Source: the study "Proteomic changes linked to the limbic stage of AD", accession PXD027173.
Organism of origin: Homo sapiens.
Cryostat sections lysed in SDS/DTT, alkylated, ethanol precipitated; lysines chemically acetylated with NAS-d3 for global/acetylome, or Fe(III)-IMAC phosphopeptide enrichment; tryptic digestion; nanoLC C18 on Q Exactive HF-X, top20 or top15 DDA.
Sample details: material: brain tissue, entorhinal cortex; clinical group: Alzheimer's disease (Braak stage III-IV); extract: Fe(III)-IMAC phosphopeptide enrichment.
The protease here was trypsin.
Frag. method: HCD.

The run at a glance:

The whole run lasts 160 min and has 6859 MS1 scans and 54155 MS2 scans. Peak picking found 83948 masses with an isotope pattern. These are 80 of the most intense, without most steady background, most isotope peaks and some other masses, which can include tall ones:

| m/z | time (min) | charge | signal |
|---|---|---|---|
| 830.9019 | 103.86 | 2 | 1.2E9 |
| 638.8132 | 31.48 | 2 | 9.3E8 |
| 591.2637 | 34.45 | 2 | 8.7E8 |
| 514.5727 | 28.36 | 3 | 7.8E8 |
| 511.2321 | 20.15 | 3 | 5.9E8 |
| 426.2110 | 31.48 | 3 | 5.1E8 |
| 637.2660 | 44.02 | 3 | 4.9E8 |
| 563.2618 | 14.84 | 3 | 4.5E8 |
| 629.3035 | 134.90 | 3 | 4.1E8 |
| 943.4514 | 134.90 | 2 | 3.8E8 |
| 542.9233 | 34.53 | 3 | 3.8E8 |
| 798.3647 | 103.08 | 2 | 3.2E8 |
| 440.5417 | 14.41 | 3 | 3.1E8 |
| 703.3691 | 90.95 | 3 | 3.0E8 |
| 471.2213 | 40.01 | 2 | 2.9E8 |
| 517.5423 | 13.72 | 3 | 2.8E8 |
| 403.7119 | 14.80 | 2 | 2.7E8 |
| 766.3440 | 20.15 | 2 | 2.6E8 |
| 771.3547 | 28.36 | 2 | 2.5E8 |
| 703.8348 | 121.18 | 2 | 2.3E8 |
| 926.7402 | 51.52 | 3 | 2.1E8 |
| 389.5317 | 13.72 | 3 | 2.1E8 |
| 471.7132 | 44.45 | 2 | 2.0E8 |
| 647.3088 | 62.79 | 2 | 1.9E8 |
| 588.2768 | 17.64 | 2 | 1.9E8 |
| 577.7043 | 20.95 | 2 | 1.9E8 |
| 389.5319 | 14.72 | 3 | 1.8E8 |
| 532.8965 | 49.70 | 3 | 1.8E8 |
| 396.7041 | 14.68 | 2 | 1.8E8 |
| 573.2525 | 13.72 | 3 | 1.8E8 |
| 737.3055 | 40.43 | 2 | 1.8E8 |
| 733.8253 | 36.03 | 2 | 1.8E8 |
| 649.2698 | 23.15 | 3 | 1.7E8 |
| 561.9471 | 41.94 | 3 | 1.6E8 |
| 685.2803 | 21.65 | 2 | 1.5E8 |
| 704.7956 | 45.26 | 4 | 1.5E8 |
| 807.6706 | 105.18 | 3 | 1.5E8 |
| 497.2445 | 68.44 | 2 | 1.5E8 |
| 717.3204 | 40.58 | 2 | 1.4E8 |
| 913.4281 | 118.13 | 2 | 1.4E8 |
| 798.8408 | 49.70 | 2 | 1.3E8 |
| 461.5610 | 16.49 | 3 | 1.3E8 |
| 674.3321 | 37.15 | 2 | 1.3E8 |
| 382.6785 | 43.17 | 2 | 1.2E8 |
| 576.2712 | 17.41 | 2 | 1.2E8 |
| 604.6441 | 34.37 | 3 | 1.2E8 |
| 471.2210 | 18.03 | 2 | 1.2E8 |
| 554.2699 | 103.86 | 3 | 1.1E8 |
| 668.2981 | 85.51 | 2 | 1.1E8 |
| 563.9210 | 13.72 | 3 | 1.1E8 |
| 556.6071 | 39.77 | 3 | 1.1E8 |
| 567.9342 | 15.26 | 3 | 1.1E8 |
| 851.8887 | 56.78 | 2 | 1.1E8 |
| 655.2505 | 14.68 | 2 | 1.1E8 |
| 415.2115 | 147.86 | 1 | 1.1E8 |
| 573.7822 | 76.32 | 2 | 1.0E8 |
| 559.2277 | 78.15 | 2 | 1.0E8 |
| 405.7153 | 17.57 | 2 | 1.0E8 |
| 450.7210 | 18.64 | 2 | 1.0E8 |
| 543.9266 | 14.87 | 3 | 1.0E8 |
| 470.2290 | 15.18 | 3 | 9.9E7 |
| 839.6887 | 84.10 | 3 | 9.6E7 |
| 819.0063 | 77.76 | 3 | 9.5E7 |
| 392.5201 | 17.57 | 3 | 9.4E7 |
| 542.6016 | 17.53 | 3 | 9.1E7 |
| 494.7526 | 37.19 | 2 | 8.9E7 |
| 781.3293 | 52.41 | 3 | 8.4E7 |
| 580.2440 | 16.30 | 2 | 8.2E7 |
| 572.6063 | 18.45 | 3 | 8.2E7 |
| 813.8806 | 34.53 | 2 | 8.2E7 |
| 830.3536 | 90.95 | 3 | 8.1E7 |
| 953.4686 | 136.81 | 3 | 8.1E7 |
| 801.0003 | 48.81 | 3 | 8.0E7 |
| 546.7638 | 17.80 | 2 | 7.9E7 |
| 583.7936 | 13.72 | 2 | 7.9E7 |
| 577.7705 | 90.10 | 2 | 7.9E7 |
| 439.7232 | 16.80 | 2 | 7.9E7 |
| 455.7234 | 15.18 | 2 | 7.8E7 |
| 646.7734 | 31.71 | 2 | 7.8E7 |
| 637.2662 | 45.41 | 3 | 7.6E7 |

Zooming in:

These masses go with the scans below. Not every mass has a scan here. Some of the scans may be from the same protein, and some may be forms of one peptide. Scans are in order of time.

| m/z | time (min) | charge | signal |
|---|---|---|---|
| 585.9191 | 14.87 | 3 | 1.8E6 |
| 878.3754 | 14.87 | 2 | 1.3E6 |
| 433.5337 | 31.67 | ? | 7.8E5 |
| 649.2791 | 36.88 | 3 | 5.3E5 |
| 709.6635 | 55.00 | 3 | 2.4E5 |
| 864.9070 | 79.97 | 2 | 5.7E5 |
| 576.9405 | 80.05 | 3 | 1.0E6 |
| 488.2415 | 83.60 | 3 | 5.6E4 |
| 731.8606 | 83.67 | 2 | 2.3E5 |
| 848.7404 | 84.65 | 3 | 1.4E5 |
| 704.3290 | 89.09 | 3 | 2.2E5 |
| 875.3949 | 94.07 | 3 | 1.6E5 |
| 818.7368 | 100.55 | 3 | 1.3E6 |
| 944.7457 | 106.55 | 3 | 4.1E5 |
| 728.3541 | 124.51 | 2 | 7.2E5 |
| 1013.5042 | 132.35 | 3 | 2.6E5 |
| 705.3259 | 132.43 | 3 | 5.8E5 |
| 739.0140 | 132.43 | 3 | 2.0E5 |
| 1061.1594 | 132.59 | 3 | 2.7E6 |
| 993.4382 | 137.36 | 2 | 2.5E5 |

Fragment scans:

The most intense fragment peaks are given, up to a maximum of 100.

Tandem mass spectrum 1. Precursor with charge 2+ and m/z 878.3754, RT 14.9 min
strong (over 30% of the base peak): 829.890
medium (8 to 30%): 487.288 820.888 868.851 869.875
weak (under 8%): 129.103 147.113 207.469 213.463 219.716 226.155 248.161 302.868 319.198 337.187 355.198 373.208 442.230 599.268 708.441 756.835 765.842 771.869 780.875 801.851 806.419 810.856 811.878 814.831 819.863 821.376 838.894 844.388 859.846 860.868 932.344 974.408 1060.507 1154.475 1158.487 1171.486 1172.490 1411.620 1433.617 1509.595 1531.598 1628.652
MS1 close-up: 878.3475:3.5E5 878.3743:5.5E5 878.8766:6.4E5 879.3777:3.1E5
Identified fragments: y1 147.113 | y2 248.161 | y3 319.198 | y5 487.288 | b2 226.155 | b3 355.198 | b5 599.268 | b9 974.408 | y1-H2O 129.103 | y4-NH3 373.208 | b3-H2O 337.187 | b11-H3PO4 1171.486
Top candidate: KPEEDSSSNQS(ph)PAATK
Est. probability: 95%

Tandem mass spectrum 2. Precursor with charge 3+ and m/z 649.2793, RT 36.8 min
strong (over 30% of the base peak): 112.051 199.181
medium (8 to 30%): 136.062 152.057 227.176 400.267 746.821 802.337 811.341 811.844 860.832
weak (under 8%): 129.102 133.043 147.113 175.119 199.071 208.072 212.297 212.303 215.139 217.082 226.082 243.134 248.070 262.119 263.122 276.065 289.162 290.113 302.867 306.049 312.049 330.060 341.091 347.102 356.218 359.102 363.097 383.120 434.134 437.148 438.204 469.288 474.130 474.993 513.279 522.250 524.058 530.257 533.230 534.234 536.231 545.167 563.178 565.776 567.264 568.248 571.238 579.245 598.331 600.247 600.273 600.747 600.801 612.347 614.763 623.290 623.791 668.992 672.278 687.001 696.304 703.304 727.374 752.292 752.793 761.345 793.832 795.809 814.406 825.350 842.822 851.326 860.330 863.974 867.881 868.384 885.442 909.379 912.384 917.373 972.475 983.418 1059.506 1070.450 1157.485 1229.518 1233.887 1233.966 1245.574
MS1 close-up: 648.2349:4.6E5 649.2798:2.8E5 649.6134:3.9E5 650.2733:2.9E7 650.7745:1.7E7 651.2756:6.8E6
Identified fragments: y1 175.119 | y3 400.267 | y4 567.264 | y5 696.304 | y6 825.350 | y7 912.384 | y8 983.418 | y9 1070.450 | y10 1157.485 | y10++ 579.245 | y11++ 614.763 | y12++ 672.278 | y13++ 752.292 | y14++ 795.809 | y15++ 860.330 | b2 227.176 | b3 356.218 | y4-H3PO4 469.288 | y5-H3PO4 598.331 | y6-H3PO4 727.374 | y7-H3PO4 814.406 | y8-H3PO4 885.442 | y9-H3PO4 972.475 | y10-H3PO4 1059.506 | y10-H3PO4++ 530.257 | y11-H3PO4++ 565.776 | y12-H3PO4 1245.574 | y12-H3PO4++ 623.290 | y13-H3PO4++ 703.304 | y14-H3PO4++ 746.821 | y15-H3PO4++ 811.341 | y15-H2O++ 851.326 | y16-H3PO4++ 867.881 | a2 199.181 | C(cam)DA internal 347.102 | SC(cam)D internal 363.097 | SC(cam)DA internal 434.134 | immonium C(cam) 133.043 | y12-H3PO4++ isotope 623.791 | y13++ isotope 752.793 | y15-H3PO4++ isotope 811.844 | y16-H3PO4++ isotope 868.384
Top candidate: IIESC(cam)DASSASEES(ph)PKR
Est. probability: 99%

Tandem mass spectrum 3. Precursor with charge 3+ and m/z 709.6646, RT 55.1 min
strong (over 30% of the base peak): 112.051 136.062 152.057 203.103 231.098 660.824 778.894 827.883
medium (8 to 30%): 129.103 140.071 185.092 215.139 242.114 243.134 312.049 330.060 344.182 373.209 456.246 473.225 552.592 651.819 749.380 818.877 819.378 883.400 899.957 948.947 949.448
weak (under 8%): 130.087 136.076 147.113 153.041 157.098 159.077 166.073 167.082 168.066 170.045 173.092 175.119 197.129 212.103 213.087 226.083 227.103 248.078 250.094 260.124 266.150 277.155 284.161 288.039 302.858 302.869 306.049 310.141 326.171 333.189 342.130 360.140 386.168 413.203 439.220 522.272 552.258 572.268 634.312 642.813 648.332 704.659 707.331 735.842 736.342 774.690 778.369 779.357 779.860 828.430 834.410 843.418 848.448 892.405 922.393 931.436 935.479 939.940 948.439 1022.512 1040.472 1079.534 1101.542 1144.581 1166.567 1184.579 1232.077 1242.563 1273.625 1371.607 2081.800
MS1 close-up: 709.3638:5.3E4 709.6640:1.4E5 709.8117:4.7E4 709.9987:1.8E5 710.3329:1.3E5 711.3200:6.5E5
Identified fragments: y1 147.113 | y3 373.209 | y8 1040.472 | y10 1242.563 | y11 1371.607 | y12++ 735.842 | y13++ 779.357 | y14++ 827.883 | y15++ 892.405 | y16++ 948.947 | b2 231.098 | b3 344.182 | b4 473.225 | y1-H2O 129.103 | y1-NH3 130.087 | y4-H3PO4 456.246 | y7-NH3 922.393 | y9-H3PO4++ 522.272 | y10-H3PO4 1144.581 | y11-H3PO4 1273.625 | y14-H3PO4++ 778.894 | y14-H2O++ 818.877 | y14-NH3++ 819.378 | y15-H3PO4++ 843.418 | y15-H2O++ 883.400 | y16-H3PO4++ 899.957 | y16-H2O++ 939.940 | b2-H2O 213.087 | b3-H2O 326.171 | a2 203.103 | PSV-H2O internal 266.150 | PSV internal 284.161 | EPSV internal 413.203 | y12++ isotope 736.342 | y13++ isotope 779.860 | y16++ isotope 949.448
Top candidate: TEIEPSVETTTQEKT(ph)PEK
Est. probability: 99%

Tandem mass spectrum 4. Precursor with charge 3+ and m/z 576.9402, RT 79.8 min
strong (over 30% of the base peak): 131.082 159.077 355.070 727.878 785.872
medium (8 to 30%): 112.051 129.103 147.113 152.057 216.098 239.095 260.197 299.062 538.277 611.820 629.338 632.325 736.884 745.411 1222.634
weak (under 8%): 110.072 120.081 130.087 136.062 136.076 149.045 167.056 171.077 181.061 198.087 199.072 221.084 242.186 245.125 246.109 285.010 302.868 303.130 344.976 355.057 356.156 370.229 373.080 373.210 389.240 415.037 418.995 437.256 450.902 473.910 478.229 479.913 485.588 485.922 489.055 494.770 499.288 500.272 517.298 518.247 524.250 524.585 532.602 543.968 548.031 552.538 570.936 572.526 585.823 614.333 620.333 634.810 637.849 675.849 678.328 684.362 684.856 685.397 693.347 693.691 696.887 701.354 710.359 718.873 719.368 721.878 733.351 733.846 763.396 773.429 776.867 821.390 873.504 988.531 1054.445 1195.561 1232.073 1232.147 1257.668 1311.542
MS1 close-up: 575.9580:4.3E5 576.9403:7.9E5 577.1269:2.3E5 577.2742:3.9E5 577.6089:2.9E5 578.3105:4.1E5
Identified fragments: y1 147.113 | y2 260.197 | y3 389.240 | y4 517.298 | y5 632.325 | y6 745.411 | y6++ 373.210 | y7 873.504 | y7++ 437.256 | y8 988.531 | y8++ 494.770 | y10++ 634.810 | y11++ 678.328 | y13++ 785.872 | y13+++ 524.250 | y14++ 821.390 | b2 159.077 | b3 246.109 | y1-H2O 129.103 | y1-NH3 130.087 | y2-H2O 242.186 | y4-H2O 499.288 | y4-NH3 500.272 | y10-H3PO4++ 585.823 | y11-H3PO4 1257.668 | y11-H3PO4++ 629.338 | y12-H2O++ 733.351 | y12-NH3++ 733.846 | y13-H3PO4++ 736.884 | y13-H2O++ 776.867 | b4-H2O 356.156 | a2 131.082 | parent-H2O+++ 570.936 | SQ-H2O internal 198.087 | SQ internal 216.098 | SQS internal 303.130 | y13+++ isotope 524.585
Top candidate: SASQSS(ph)LDKLDQELK
Est. probability: 98%

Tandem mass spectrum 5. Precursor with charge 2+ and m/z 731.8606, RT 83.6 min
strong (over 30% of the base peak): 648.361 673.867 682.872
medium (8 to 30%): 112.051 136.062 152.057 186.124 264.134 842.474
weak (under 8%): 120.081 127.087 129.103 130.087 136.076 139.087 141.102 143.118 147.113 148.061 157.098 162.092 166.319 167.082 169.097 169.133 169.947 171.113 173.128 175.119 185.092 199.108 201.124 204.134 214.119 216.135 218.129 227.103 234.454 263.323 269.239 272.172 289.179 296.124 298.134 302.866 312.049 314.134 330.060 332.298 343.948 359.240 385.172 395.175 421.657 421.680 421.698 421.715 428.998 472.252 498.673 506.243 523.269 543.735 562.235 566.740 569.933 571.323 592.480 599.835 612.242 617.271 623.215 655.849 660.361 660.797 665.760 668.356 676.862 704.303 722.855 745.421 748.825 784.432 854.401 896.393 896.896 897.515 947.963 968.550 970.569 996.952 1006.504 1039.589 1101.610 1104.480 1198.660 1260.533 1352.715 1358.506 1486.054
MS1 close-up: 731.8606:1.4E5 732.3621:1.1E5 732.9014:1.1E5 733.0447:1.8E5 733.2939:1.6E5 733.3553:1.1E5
Identified fragments: y1 175.119 | y3 359.240 | y7 745.421 | y8 842.474 | y9 970.569 | y10 1101.610 | y11 1198.660 | y11++ 599.835 | y12++ 648.361 | b10 1104.480 | b2-H3PO4 167.082 | b3-H3PO4 264.134 | b4-H3PO4 395.175 | b5-H3PO4 523.269 | b10-H3PO4 1006.504 | b10-H2O++ 543.735 | parent-H3PO4++ 682.872 | parent-H2O++ 722.855 | PS-CO internal 157.098 | PS internal 185.092
Top candidate: S(ph)PPMKPSALDAIR
Est. probability: 99%

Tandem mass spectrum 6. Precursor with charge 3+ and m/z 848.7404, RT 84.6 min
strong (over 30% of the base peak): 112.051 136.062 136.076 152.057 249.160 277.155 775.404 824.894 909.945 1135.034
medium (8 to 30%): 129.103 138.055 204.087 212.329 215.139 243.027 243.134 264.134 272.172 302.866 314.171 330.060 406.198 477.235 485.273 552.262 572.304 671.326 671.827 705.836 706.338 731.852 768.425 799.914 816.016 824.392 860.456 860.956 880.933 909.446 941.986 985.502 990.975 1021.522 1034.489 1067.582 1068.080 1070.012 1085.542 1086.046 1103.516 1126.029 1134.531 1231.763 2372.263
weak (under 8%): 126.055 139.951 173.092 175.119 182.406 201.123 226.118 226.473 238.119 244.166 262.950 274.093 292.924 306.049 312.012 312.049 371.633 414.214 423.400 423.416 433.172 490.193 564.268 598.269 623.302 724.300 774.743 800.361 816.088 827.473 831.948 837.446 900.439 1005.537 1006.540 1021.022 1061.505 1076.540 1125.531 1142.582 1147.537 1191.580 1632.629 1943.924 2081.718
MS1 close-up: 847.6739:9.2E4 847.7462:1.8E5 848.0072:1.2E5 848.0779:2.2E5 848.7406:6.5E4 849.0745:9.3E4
Identified fragments: y2 244.166 | y5 485.273 | y6 572.304 | y8 768.425 | y11 1103.516 | y11++ 552.262 | y15++ 731.852 | y17++ 824.392 | y18++ 880.933 | y19++ 909.446 | y20++ 990.975 | y21++ 1034.489 | y22++ 1070.012 | y23++ 1134.531 | b2 277.155 | b3 406.198 | b4 477.235 | b5 564.268 | y1-H2O 129.103 | y9-H3PO4 837.446 | y11-H3PO4 1005.537 | y17-H3PO4++ 775.404 | y18-H3PO4++ 831.948 | y19-H3PO4++ 860.456 | y19-H2O++ 900.439 | y20-H3PO4++ 941.986 | y21-H3PO4++ 985.502 | y22-H3PO4++ 1021.022 | y22-NH3++ 1061.505 | y23-H3PO4++ 1085.542 | y23-H2O++ 1125.531 | y23-NH3++ 1126.029 | a2 249.160 | parent-H3PO4+++ 816.088 | LE-CO internal 215.139 | LE internal 243.134 | LEA internal 314.171 | immonium Y 136.076 | y17++ isotope 824.894 | y19++ isotope 909.945 | y11-H3PO4 isotope 1006.540 | y22-H3PO4++ isotope 1021.522 | y23-H3PO4++ isotope 1086.046
Top candidate: YLEASYGLGQGSSKPAS(ph)PVSPSGPK
Est. probability: 99%

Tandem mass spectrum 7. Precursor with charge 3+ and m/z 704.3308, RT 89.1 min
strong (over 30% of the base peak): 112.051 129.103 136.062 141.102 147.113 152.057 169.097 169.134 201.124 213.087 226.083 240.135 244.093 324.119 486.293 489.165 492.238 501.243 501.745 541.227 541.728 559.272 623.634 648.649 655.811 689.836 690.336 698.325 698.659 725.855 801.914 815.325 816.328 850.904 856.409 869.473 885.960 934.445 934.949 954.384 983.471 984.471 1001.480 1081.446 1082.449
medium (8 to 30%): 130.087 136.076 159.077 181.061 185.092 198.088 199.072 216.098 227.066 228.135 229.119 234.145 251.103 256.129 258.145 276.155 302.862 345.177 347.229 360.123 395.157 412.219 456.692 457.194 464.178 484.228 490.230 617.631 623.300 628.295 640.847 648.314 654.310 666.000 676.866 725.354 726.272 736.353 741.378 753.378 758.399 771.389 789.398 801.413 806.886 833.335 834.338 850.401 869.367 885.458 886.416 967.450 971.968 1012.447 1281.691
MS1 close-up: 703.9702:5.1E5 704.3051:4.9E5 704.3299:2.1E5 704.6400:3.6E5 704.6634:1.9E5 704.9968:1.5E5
Identified fragments: y1 147.113 | y2 234.145 | y3 347.229 | y8 967.450 | y8++ 484.228 | y12++ 689.836 | y13++ 725.354 | y14++ 806.886 | y15++ 850.401 | y17++ 934.445 | y17+++ 623.300 | b2 244.093 | y1-H2O 129.103 | y1-NH3 130.087 | y8-H3PO4 869.473 | y12-H3PO4++ 640.847 | y15-H3PO4++ 801.413 | y17-H3PO4++ 885.458 | b2-H2O 226.083 | b2-NH3 227.066 | b3-NH3 324.119 | b4-NH3 395.157 | b13-H3PO4++ 655.811 | a2 216.098 | parent-H2O+++ 698.325 | parent-NH3+++ 698.659 | PAS internal 256.129 | PDAK internal 412.219 | PASYA internal 490.230 | immonium Y 136.076 | y12++ isotope 690.336 | y13++ isotope 725.855 | y15++ isotope 850.904 | y17++ isotope 934.949
Top candidate: QDPASYAPDAKPS(ph)DLQLSK
Est. probability: 99%

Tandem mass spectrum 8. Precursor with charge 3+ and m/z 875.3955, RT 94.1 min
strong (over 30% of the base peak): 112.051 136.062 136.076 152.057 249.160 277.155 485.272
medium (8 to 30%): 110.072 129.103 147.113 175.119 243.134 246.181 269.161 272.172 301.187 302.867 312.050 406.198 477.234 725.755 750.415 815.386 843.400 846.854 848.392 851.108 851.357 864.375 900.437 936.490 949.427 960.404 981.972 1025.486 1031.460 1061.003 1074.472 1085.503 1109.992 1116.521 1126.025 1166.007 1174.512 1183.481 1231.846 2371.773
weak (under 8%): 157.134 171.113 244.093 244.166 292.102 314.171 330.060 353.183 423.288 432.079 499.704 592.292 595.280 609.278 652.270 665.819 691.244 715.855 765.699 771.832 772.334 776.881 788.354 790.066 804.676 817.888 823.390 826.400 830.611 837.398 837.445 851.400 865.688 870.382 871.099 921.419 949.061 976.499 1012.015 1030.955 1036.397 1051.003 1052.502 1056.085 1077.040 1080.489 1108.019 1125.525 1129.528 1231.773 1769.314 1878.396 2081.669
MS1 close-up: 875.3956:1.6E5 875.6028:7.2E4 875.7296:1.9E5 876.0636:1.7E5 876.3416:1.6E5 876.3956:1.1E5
Relative to scan 6, this peptide measures about 79.97 Da heavier. The peaks in common include scan 6's b2, b3, b4, y2 and y5. Shifted by that mass, divided by the ion's charge: scan 6's y6 to 652.270, y8 to 848.392, y11 to 1183.481, y15++ to 771.832, y17++ to 864.375.
Identified fragments: y1 147.113 | y2 244.166 | y3 301.187 | y5 485.272 | y6 652.270 | y8 848.392 | y11 1183.481 | y15++ 771.832 | y17++ 864.375 | y19++ 949.427 | y20++ 1030.955 | y21++ 1074.472 | y22++ 1109.992 | y23++ 1174.512 | b2 277.155 | b3 406.198 | b4 477.234 | y1-H2O 129.103 | y8-H3PO4 750.415 | y11-H3PO4 1085.503 | y17-H3PO4++ 815.386 | y19-H3PO4++ 900.437 | y20-H3PO4++ 981.972 | y21-H3PO4++ 1025.486 | y22-H3PO4++ 1061.003 | y23-H3PO4++ 1125.525 | y23-NH3++ 1166.007 | a2 249.160 | GL internal 171.113 | LE internal 243.134 | LEA internal 314.171 | immonium Y 136.076 | y15++ isotope 772.334
Top candidate: YLEASYGLGQGSSKPAS(ph)PVS(ph)PSGPK
Est. probability: 98%

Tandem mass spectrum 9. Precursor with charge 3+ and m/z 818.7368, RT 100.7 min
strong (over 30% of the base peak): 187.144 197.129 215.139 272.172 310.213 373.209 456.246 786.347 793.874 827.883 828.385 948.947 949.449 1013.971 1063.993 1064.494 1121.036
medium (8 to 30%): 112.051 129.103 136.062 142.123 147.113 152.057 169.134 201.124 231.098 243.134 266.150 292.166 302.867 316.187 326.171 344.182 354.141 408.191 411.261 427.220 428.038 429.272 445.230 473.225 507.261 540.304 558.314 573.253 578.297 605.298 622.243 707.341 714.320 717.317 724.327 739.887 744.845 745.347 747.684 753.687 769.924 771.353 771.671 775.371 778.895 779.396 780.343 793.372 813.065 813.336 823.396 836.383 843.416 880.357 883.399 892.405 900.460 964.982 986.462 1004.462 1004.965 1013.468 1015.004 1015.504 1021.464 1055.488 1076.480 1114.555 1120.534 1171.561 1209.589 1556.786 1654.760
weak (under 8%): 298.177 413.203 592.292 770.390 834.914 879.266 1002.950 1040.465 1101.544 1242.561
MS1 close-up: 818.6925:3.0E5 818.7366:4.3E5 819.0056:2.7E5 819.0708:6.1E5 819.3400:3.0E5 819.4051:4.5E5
Against scan 3, this peptide measures about 327.22 Da heavier. The peaks in common include that scan's y1, y3, y8, y10, y14++, y15++ and y16++. Moved by the same mass: that scan's b2 to 558.314 (b5 here).
Identified fragments: y1 147.113 | y3 373.209 | y8 1040.465 | y10 1242.561 | y14 1654.760 | y14++ 827.883 | y15++ 892.405 | y16++ 948.947 | y17++ 1013.468 | y18++ 1063.993 | y19++ 1120.534 | b2 215.139 | b4 429.272 | b5 558.314 | y1-H2O 129.103 | y4-H3PO4 456.246 | y14-H3PO4 1556.786 | y14-H3PO4++ 778.895 | y15-H3PO4++ 843.416 | y15-H2O++ 883.399 | y17-H2O++ 1004.462 | y18-H3PO4++ 1015.004 | y18-NH3++ 1055.488 | b2-H2O 197.129 | b3-H2O 310.213 | b4-H2O 411.261 | b5-H2O 540.304 | a2 187.144 | parent-NH3+++ 813.065 | TLT-H2O internal 298.177 | TLT internal 316.187 | LTE-H2O internal 326.171 | LTE internal 344.182 | EPSV internal 413.203 | IEPS internal 427.220 | TLTE internal 445.230 | TEIE internal 473.225 | y14-H3PO4++ isotope 779.396 | y14++ isotope 828.385 | y16++ isotope 949.449 | y17-H2O++ isotope 1004.965 | y17++ isotope 1013.971 | y18-H3PO4++ isotope 1015.504 | y18++ isotope 1064.494 | y19++ isotope 1121.036
Top candidate: ITLTEIEPSVETTTQEKT(ph)PEK
Est. probability: 98%

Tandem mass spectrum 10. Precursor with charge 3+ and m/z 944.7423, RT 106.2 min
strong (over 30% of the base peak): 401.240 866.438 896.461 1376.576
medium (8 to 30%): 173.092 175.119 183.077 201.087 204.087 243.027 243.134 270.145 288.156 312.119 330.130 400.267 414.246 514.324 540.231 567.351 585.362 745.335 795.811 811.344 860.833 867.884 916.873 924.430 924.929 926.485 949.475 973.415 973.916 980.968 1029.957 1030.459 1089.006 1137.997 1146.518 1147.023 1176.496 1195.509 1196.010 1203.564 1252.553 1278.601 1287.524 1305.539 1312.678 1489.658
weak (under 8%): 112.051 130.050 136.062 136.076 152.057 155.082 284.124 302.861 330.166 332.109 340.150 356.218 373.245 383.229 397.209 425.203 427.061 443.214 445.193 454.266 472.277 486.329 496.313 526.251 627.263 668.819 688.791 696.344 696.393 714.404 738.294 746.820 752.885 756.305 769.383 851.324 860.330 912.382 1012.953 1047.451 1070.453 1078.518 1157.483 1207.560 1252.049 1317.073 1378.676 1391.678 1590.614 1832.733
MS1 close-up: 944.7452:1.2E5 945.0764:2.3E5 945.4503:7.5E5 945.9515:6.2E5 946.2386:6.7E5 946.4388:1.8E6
Compared with scan 2, the neutral mass is about 886.39 Da heavier. The peaks in common include scan 2's y1, y3, y7, y9, y10, y14++ and y15++. Moved by the same mass, divided by the ion's charge: that scan's y13++ to 1195.509 (y21++ here).
Identified fragments: y1 175.119 | y3 400.267 | y7 912.382 | y9 1070.453 | y10 1157.483 | y14 1590.614 | y14++ 795.811 | y15++ 860.330 | y16 1832.733 | y16++ 916.873 | y17++ 973.415 | y18++ 1029.957 | y20++ 1137.997 | y21++ 1195.509 | y22++ 1252.049 | b2 201.087 | b3 330.130 | b4 443.214 | y14-H3PO4++ 746.820 | y15-H3PO4++ 811.344 | y15-H2O++ 851.324 | y16-H3PO4++ 867.884 | y17-H3PO4++ 924.430 | y18-H3PO4++ 980.968 | y20-H3PO4++ 1089.006 | y21-H3PO4++ 1146.518 | b2-H2O 183.077 | b3-H2O 312.119 | b4-H2O 425.203 | b5-H2O 540.231 | b6-H2O 627.263 | b7-H2O 756.305 | a2 173.092 | SEL internal 330.166 | DSE internal 332.109 | ELI internal 356.218 | ELDS internal 445.193 | y15++ isotope 860.833 | y17-H3PO4++ isotope 924.929 | y17++ isotope 973.916 | y18++ isotope 1030.459 | y21-H3PO4++ isotope 1147.023 | y21++ isotope 1196.010 | y22++ isotope 1252.553
Top candidate: EAELDSELIIESC(cam)DASSASEES(ph)PKR
Est. probability: 90%
Alternative assignments: EAELDSELIIESC(cam)DASSAS(ph)EESPKR (10%)

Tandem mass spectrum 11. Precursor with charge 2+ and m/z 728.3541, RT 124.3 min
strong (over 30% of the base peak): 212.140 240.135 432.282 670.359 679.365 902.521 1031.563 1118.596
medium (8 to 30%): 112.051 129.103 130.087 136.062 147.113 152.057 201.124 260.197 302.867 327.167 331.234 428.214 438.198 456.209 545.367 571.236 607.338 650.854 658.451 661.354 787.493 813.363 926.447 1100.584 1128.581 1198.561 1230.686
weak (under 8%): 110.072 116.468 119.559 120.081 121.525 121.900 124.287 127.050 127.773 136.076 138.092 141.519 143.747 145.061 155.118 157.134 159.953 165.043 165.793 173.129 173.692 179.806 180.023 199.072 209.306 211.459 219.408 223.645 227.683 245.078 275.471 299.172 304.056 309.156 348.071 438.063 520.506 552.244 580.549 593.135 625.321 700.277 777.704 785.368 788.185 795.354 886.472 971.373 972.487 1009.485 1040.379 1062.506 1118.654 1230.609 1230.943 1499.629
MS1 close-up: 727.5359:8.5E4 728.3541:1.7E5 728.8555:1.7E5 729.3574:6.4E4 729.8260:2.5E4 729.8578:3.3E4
Identified fragments: y1 147.113 | y2 260.197 | y3 331.234 | y4 432.282 | y5 545.367 | y6 658.451 | y7 787.493 | y8 902.521 | y9 1031.563 | y10 1198.561 | b2 145.061 | y1-H2O 129.103 | y1-NH3 130.087 | y10-H3PO4 1100.584 | y11-H3PO4++ 607.338 | y12-H3PO4++ 650.854 | b2-H2O 127.050 | b3-H2O 240.135 | b4-H3PO4 327.167 | b5-H3PO4 456.209 | b6-H3PO4 571.236 | b7-H3PO4 700.277 | b8-H3PO4 813.363 | b9-H3PO4 926.447 | parent-H3PO4++ 679.365 | SI-CO internal 173.129 | SI internal 201.124 | ED internal 245.078
Top candidate: GSIS(ph)EDELITAIK
Est. probability: 95%

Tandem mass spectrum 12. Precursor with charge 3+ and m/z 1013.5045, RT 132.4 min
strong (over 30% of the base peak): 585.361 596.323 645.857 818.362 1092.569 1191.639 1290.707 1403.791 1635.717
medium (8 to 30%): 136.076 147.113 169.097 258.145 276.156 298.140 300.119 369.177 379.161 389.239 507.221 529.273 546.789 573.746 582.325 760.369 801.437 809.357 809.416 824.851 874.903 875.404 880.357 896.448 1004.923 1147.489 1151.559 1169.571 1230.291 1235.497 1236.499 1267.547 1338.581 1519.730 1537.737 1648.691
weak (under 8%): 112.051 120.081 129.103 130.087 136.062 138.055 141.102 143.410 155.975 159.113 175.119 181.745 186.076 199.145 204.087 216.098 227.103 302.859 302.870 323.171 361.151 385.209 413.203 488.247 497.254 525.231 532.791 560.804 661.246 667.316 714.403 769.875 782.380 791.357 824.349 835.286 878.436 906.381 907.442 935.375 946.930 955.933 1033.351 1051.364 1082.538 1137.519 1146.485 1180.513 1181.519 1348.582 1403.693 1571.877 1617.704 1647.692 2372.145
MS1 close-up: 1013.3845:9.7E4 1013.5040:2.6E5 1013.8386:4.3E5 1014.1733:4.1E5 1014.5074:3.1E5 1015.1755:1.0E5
Identified fragments: y1 147.113 | y2 276.156 | y3 389.239 | y5 585.361 | y6 714.403 | y7 801.437 | y10 1180.513 | y11 1267.547 | y12 1338.581 | y15 1635.717 | y15++ 818.362 | y16++ 874.903 | b8 809.416 | b9 896.448 | b10++ 497.254 | b11 1092.569 | b11++ 546.789 | b12 1191.639 | b12++ 596.323 | b13 1290.707 | b13++ 645.857 | b14 1403.791 | b16 1571.877 | y1-H2O 129.103 | y1-NH3 130.087 | y2-H2O 258.145 | y10-H3PO4 1082.538 | y11-H3PO4 1169.571 | y15-H3PO4 1537.737 | y15-H2O 1617.704 | y15-H2O++ 809.357 | b9-H2O 878.436 | b10-H2O++ 488.247 | PA-CO internal 141.102 | PA internal 169.097 | VV internal 199.145 | EP internal 227.103 | PAE internal 298.140 | PDS internal 300.119 | PAEA internal 369.177 | SEPV internal 413.203 | y16++ isotope 875.404 | y10 isotope 1181.519
Top candidate: ASALSEHISPVVVIPAEASS(ph)PDSEPVLEK
Est. probability: 98%

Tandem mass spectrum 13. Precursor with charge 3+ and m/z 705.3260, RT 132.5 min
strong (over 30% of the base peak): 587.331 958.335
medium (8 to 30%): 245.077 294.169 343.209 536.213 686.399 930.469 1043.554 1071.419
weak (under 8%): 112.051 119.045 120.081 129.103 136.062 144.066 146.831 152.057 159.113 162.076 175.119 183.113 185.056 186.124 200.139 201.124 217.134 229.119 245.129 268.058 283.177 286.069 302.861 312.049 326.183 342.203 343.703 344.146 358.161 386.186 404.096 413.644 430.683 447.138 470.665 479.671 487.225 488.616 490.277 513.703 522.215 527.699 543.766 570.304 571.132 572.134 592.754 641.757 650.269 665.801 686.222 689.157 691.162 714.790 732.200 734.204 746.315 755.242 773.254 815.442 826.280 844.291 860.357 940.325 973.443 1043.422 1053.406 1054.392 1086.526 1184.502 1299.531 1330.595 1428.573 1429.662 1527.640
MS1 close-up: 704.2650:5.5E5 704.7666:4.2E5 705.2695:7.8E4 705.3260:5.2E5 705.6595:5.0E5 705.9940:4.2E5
Identified fragments: y1 175.119 | y3 343.209 | y4 490.277 | y5 587.331 | y5++ 294.169 | y6 686.399 | y6++ 343.703 | y7 815.442 | y8 930.469 | y9 1043.554 | b2 186.124 | b6 686.222 | b7 773.254 | b8 844.291 | b9 958.335 | b9++ 479.671 | b10 1071.419 | b10++ 536.213 | b11 1184.502 | b11++ 592.754 | b12 1299.531 | b12++ 650.269 | b13 1428.573 | b13++ 714.790 | b14 1527.640 | y3-NH3 326.183 | y5-NH3 570.304 | b4-H3PO4 386.186 | b7-H2O 755.242 | b8-H3PO4 746.315 | b8-H2O 826.280 | b8-H2O++ 413.644 | b9-H3PO4 860.357 | b9-H2O 940.325 | b9-H3PO4++ 430.683 | b9-H2O++ 470.665 | b10-H3PO4 973.443 | b10-H2O 1053.406 | b10-NH3 1054.392 | b10-H3PO4++ 487.225 | b10-NH3++ 527.699 | b11-H3PO4 1086.526 | b11-H3PO4++ 543.766 | b12-NH3++ 641.757 | b13-H3PO4 1330.595 | b13-H3PO4++ 665.801 | b14-H3PO4 1429.662 | a10 1043.422 | LD-CO internal 201.124 | PF-CO internal 217.134 | LD internal 229.119 | DE internal 245.077 | PF internal 245.129 | ILD internal 342.203 | DEV internal 344.146 | LDE internal 358.161 | immonium F 120.081
Top candidate: KGS(ph)MSDSANILDEVPFPAR
Est. probability: 70%
Alternative assignments: KGSMS(ph)DSANILDEVPFPAR (25%)

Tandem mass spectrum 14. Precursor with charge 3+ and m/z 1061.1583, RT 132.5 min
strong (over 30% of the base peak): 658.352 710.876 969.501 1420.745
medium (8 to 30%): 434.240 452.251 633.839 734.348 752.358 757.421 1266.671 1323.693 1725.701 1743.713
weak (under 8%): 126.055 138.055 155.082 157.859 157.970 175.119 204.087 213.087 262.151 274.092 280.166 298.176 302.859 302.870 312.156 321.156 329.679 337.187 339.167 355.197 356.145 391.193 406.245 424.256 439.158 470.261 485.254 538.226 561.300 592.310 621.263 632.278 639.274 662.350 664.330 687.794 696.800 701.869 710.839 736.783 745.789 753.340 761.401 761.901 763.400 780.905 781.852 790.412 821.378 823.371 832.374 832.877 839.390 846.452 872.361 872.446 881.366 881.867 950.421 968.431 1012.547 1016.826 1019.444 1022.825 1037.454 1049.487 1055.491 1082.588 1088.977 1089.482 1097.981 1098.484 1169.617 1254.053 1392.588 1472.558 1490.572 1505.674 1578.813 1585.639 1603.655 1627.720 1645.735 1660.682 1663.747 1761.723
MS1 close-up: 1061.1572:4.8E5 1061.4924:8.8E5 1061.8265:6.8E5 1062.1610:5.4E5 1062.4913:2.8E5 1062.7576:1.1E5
Identified fragments: y1 175.119 | y2 262.151 | y3 391.193 | y5 561.300 | y6 658.352 | y6++ 329.679 | y7 757.421 | y8 872.446 | y9 969.501 | y9++ 485.254 | y10 1082.588 | y11 1169.617 | y12 1266.671 | y12++ 633.839 | y13 1323.693 | y13++ 662.350 | y14 1420.745 | y14++ 710.876 | y15++ 761.401 | y16 1578.813 | y17++ 846.452 | b4 439.158 | b5 538.226 | b13 1490.572 | b13++ 745.789 | b14 1603.655 | b15 1660.682 | b16 1761.723 | b16++ 881.366 | y14-H2O++ 701.869 | y16-H2O++ 780.905 | b6-H3PO4 621.263 | b7-H3PO4 734.348 | b8-H3PO4 821.378 | b9-H3PO4 950.421 | b10-H3PO4 1037.454 | b12-H3PO4++ 632.278 | b13-H3PO4 1392.588 | b13-H2O 1472.558 | b13-H3PO4++ 696.800 | b13-H2O++ 736.783 | b14-H3PO4 1505.674 | b14-H2O 1585.639 | b14-H3PO4++ 753.340 | b15-H3PO4++ 781.852 | b16-H3PO4 1663.747 | b16-H2O 1743.713 | b16-H3PO4++ 832.374 | b16-H2O++ 872.361 | b21-H2O++ 1097.981 | b21-NH3++ 1098.484 | b24-NH3++ 1254.053 | parent-NH3+++ 1055.491 | PG internal 155.082 | PD internal 213.087 | PSL-H2O internal 280.166 | PSL internal 298.176 | PDV internal 312.156 | PGPS internal 339.167 | GPSL internal 355.197 | PEE internal 356.145 | PGPSL internal 452.251 | y15++ isotope 761.901 | b16-H3PO4++ isotope 832.877 | b16++ isotope 881.867
Top candidate: EN(deam)GHVT(ph)ISESPEELGTPGPSLPDVPGIESR
Est. probability: 90%

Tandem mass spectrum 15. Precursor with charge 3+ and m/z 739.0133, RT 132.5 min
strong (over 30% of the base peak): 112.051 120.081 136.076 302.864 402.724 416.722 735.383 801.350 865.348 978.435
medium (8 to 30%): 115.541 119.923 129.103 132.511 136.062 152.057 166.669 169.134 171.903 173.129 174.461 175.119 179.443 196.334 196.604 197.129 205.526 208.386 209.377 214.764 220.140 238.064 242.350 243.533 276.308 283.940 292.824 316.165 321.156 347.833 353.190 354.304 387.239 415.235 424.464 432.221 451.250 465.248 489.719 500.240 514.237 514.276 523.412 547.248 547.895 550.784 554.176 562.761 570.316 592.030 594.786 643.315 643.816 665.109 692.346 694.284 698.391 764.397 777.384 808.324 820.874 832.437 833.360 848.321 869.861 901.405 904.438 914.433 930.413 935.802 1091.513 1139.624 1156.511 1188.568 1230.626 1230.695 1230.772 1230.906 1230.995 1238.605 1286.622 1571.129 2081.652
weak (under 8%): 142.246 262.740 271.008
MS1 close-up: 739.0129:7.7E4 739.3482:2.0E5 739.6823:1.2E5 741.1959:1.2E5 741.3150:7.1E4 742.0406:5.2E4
Identified fragments: y1 175.119 | y3 432.221 | y4 547.248 | y5 694.284 | y6 808.324 | y7 865.348 | y8 978.435 | y8++ 489.719 | y9 1091.513 | y10 1188.568 | y10++ 594.786 | y11++ 643.315 | b2 197.129 | b4 415.235 | b8 833.360 | b9 930.413 | y7-CH4SO 801.350 | y7-NH3 848.321 | y8-CH4SO 914.433 | b8-H3PO4 735.383 | b9-H3PO4 832.437 | b12-H3PO4 1139.624 | a2 169.134 | a4 387.239 | PFA internal 316.165 | immonium F 120.081
Top candidate: VPFAPGPS(ph)PPPLLGNM(ox)DQER
Est. probability: 99%

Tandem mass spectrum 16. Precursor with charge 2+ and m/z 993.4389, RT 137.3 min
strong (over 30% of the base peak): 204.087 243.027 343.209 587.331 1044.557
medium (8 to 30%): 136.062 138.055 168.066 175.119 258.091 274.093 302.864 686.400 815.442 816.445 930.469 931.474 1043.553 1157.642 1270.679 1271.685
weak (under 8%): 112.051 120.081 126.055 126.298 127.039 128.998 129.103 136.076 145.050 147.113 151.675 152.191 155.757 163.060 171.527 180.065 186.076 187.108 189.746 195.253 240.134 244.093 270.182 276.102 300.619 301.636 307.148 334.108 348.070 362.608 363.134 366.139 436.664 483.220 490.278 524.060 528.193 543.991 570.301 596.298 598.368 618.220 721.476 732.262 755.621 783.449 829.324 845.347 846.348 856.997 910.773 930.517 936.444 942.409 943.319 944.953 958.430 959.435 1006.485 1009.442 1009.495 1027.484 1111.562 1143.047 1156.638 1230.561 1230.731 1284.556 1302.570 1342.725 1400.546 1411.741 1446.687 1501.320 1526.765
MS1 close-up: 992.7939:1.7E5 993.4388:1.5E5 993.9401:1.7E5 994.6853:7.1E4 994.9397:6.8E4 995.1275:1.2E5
Identified fragments: y1 175.119 | y3 343.209 | y4 490.278 | y5 587.331 | y6 686.400 | y7 815.442 | y8 930.469 | y9 1043.553 | y10 1156.638 | y11 1270.679 | b3 276.102 | b4 363.134 | b9 943.319 | y5-NH3 570.301 | b3-H2O 258.091 | b7-H3PO4 618.220 | b8-H3PO4 732.262 | b9-H3PO4 845.347 | b10-H3PO4 958.430 | MSD internal 334.108 | immonium F 120.081 | y8 isotope 931.474 | b10-H3PO4 isotope 959.435
Top candidate: GSMSDS(ph)ANILDEVPFPAR
Est. probability: 95%

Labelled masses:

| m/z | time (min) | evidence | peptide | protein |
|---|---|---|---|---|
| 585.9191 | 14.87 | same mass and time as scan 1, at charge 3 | KPEEDSSSNQS(ph)PAATK | RTN1 |
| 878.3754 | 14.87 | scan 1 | KPEEDSSSNQS(ph)PAATK | RTN1 |
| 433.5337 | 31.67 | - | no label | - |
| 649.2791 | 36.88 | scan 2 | IIESC(cam)DASSASEES(ph)PKR | RTN1 |
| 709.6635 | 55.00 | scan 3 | TEIEPSVETTTQEKT(ph)PEK | RTN1 |
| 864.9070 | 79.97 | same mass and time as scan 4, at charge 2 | SASQSS(ph)LDKLDQELK | SPAG9 (or a close relative) |
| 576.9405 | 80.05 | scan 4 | SASQSS(ph)LDKLDQELK | SPAG9 (or a close relative) |
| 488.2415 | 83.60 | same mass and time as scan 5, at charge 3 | S(ph)PPMKPSALDAIR | RTN1 |
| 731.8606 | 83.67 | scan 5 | S(ph)PPMKPSALDAIR | RTN1 |
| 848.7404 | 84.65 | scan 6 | YLEASYGLGQGSSKPAS(ph)PVSPSGPK | SH2D3C |
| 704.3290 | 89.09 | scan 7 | QDPASYAPDAKPS(ph)DLQLSK | MLC1 |
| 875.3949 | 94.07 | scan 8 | YLEASYGLGQGSSKPAS(ph)PVS(ph)PSGPK | SH2D3C |
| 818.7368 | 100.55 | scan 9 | ITLTEIEPSVETTTQEKT(ph)PEK | RTN1 |
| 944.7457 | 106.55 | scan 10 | EAELDSELIIESC(cam)DASSASEES(ph)PKR (site uncertain) | RTN1 |
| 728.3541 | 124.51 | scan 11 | GSIS(ph)EDELITAIK | RTN1 |
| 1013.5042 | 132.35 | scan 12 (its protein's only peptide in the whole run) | ASALSEHISPVVVIPAEASS(ph)PDSEPVLEK | HIP1 (rests on one peptide) |
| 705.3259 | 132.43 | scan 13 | KGS(ph)MSDSANILDEVPFPAR (site uncertain) | MLC1 |
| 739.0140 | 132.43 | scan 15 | VPFAPGPS(ph)PPPLLGNM(ox)DQER | GIGYF1 |
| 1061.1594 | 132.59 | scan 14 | EN(deam)GHVT(ph)ISESPEELGTPGPSLPDVPGIESR | RTN1 |
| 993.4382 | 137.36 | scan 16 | GSMSDS(ph)ANILDEVPFPAR | MLC1 |

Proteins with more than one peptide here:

- Scans 1, 2, 3, 5, 9, 10, 11 and 14: 8 peptides of Reticulon-1 (RTN1, Q16799). These scans cover residues 130-159, 283-303, 349-361, 459-483, 487-499 and 553-568 of its 776 residues.
- Scans 7, 13 and 16: 3 peptides of Membrane protein MLC1 (MLC1, Q15049). These scans cover residues 23-41 and 175-193 of its 377 residues.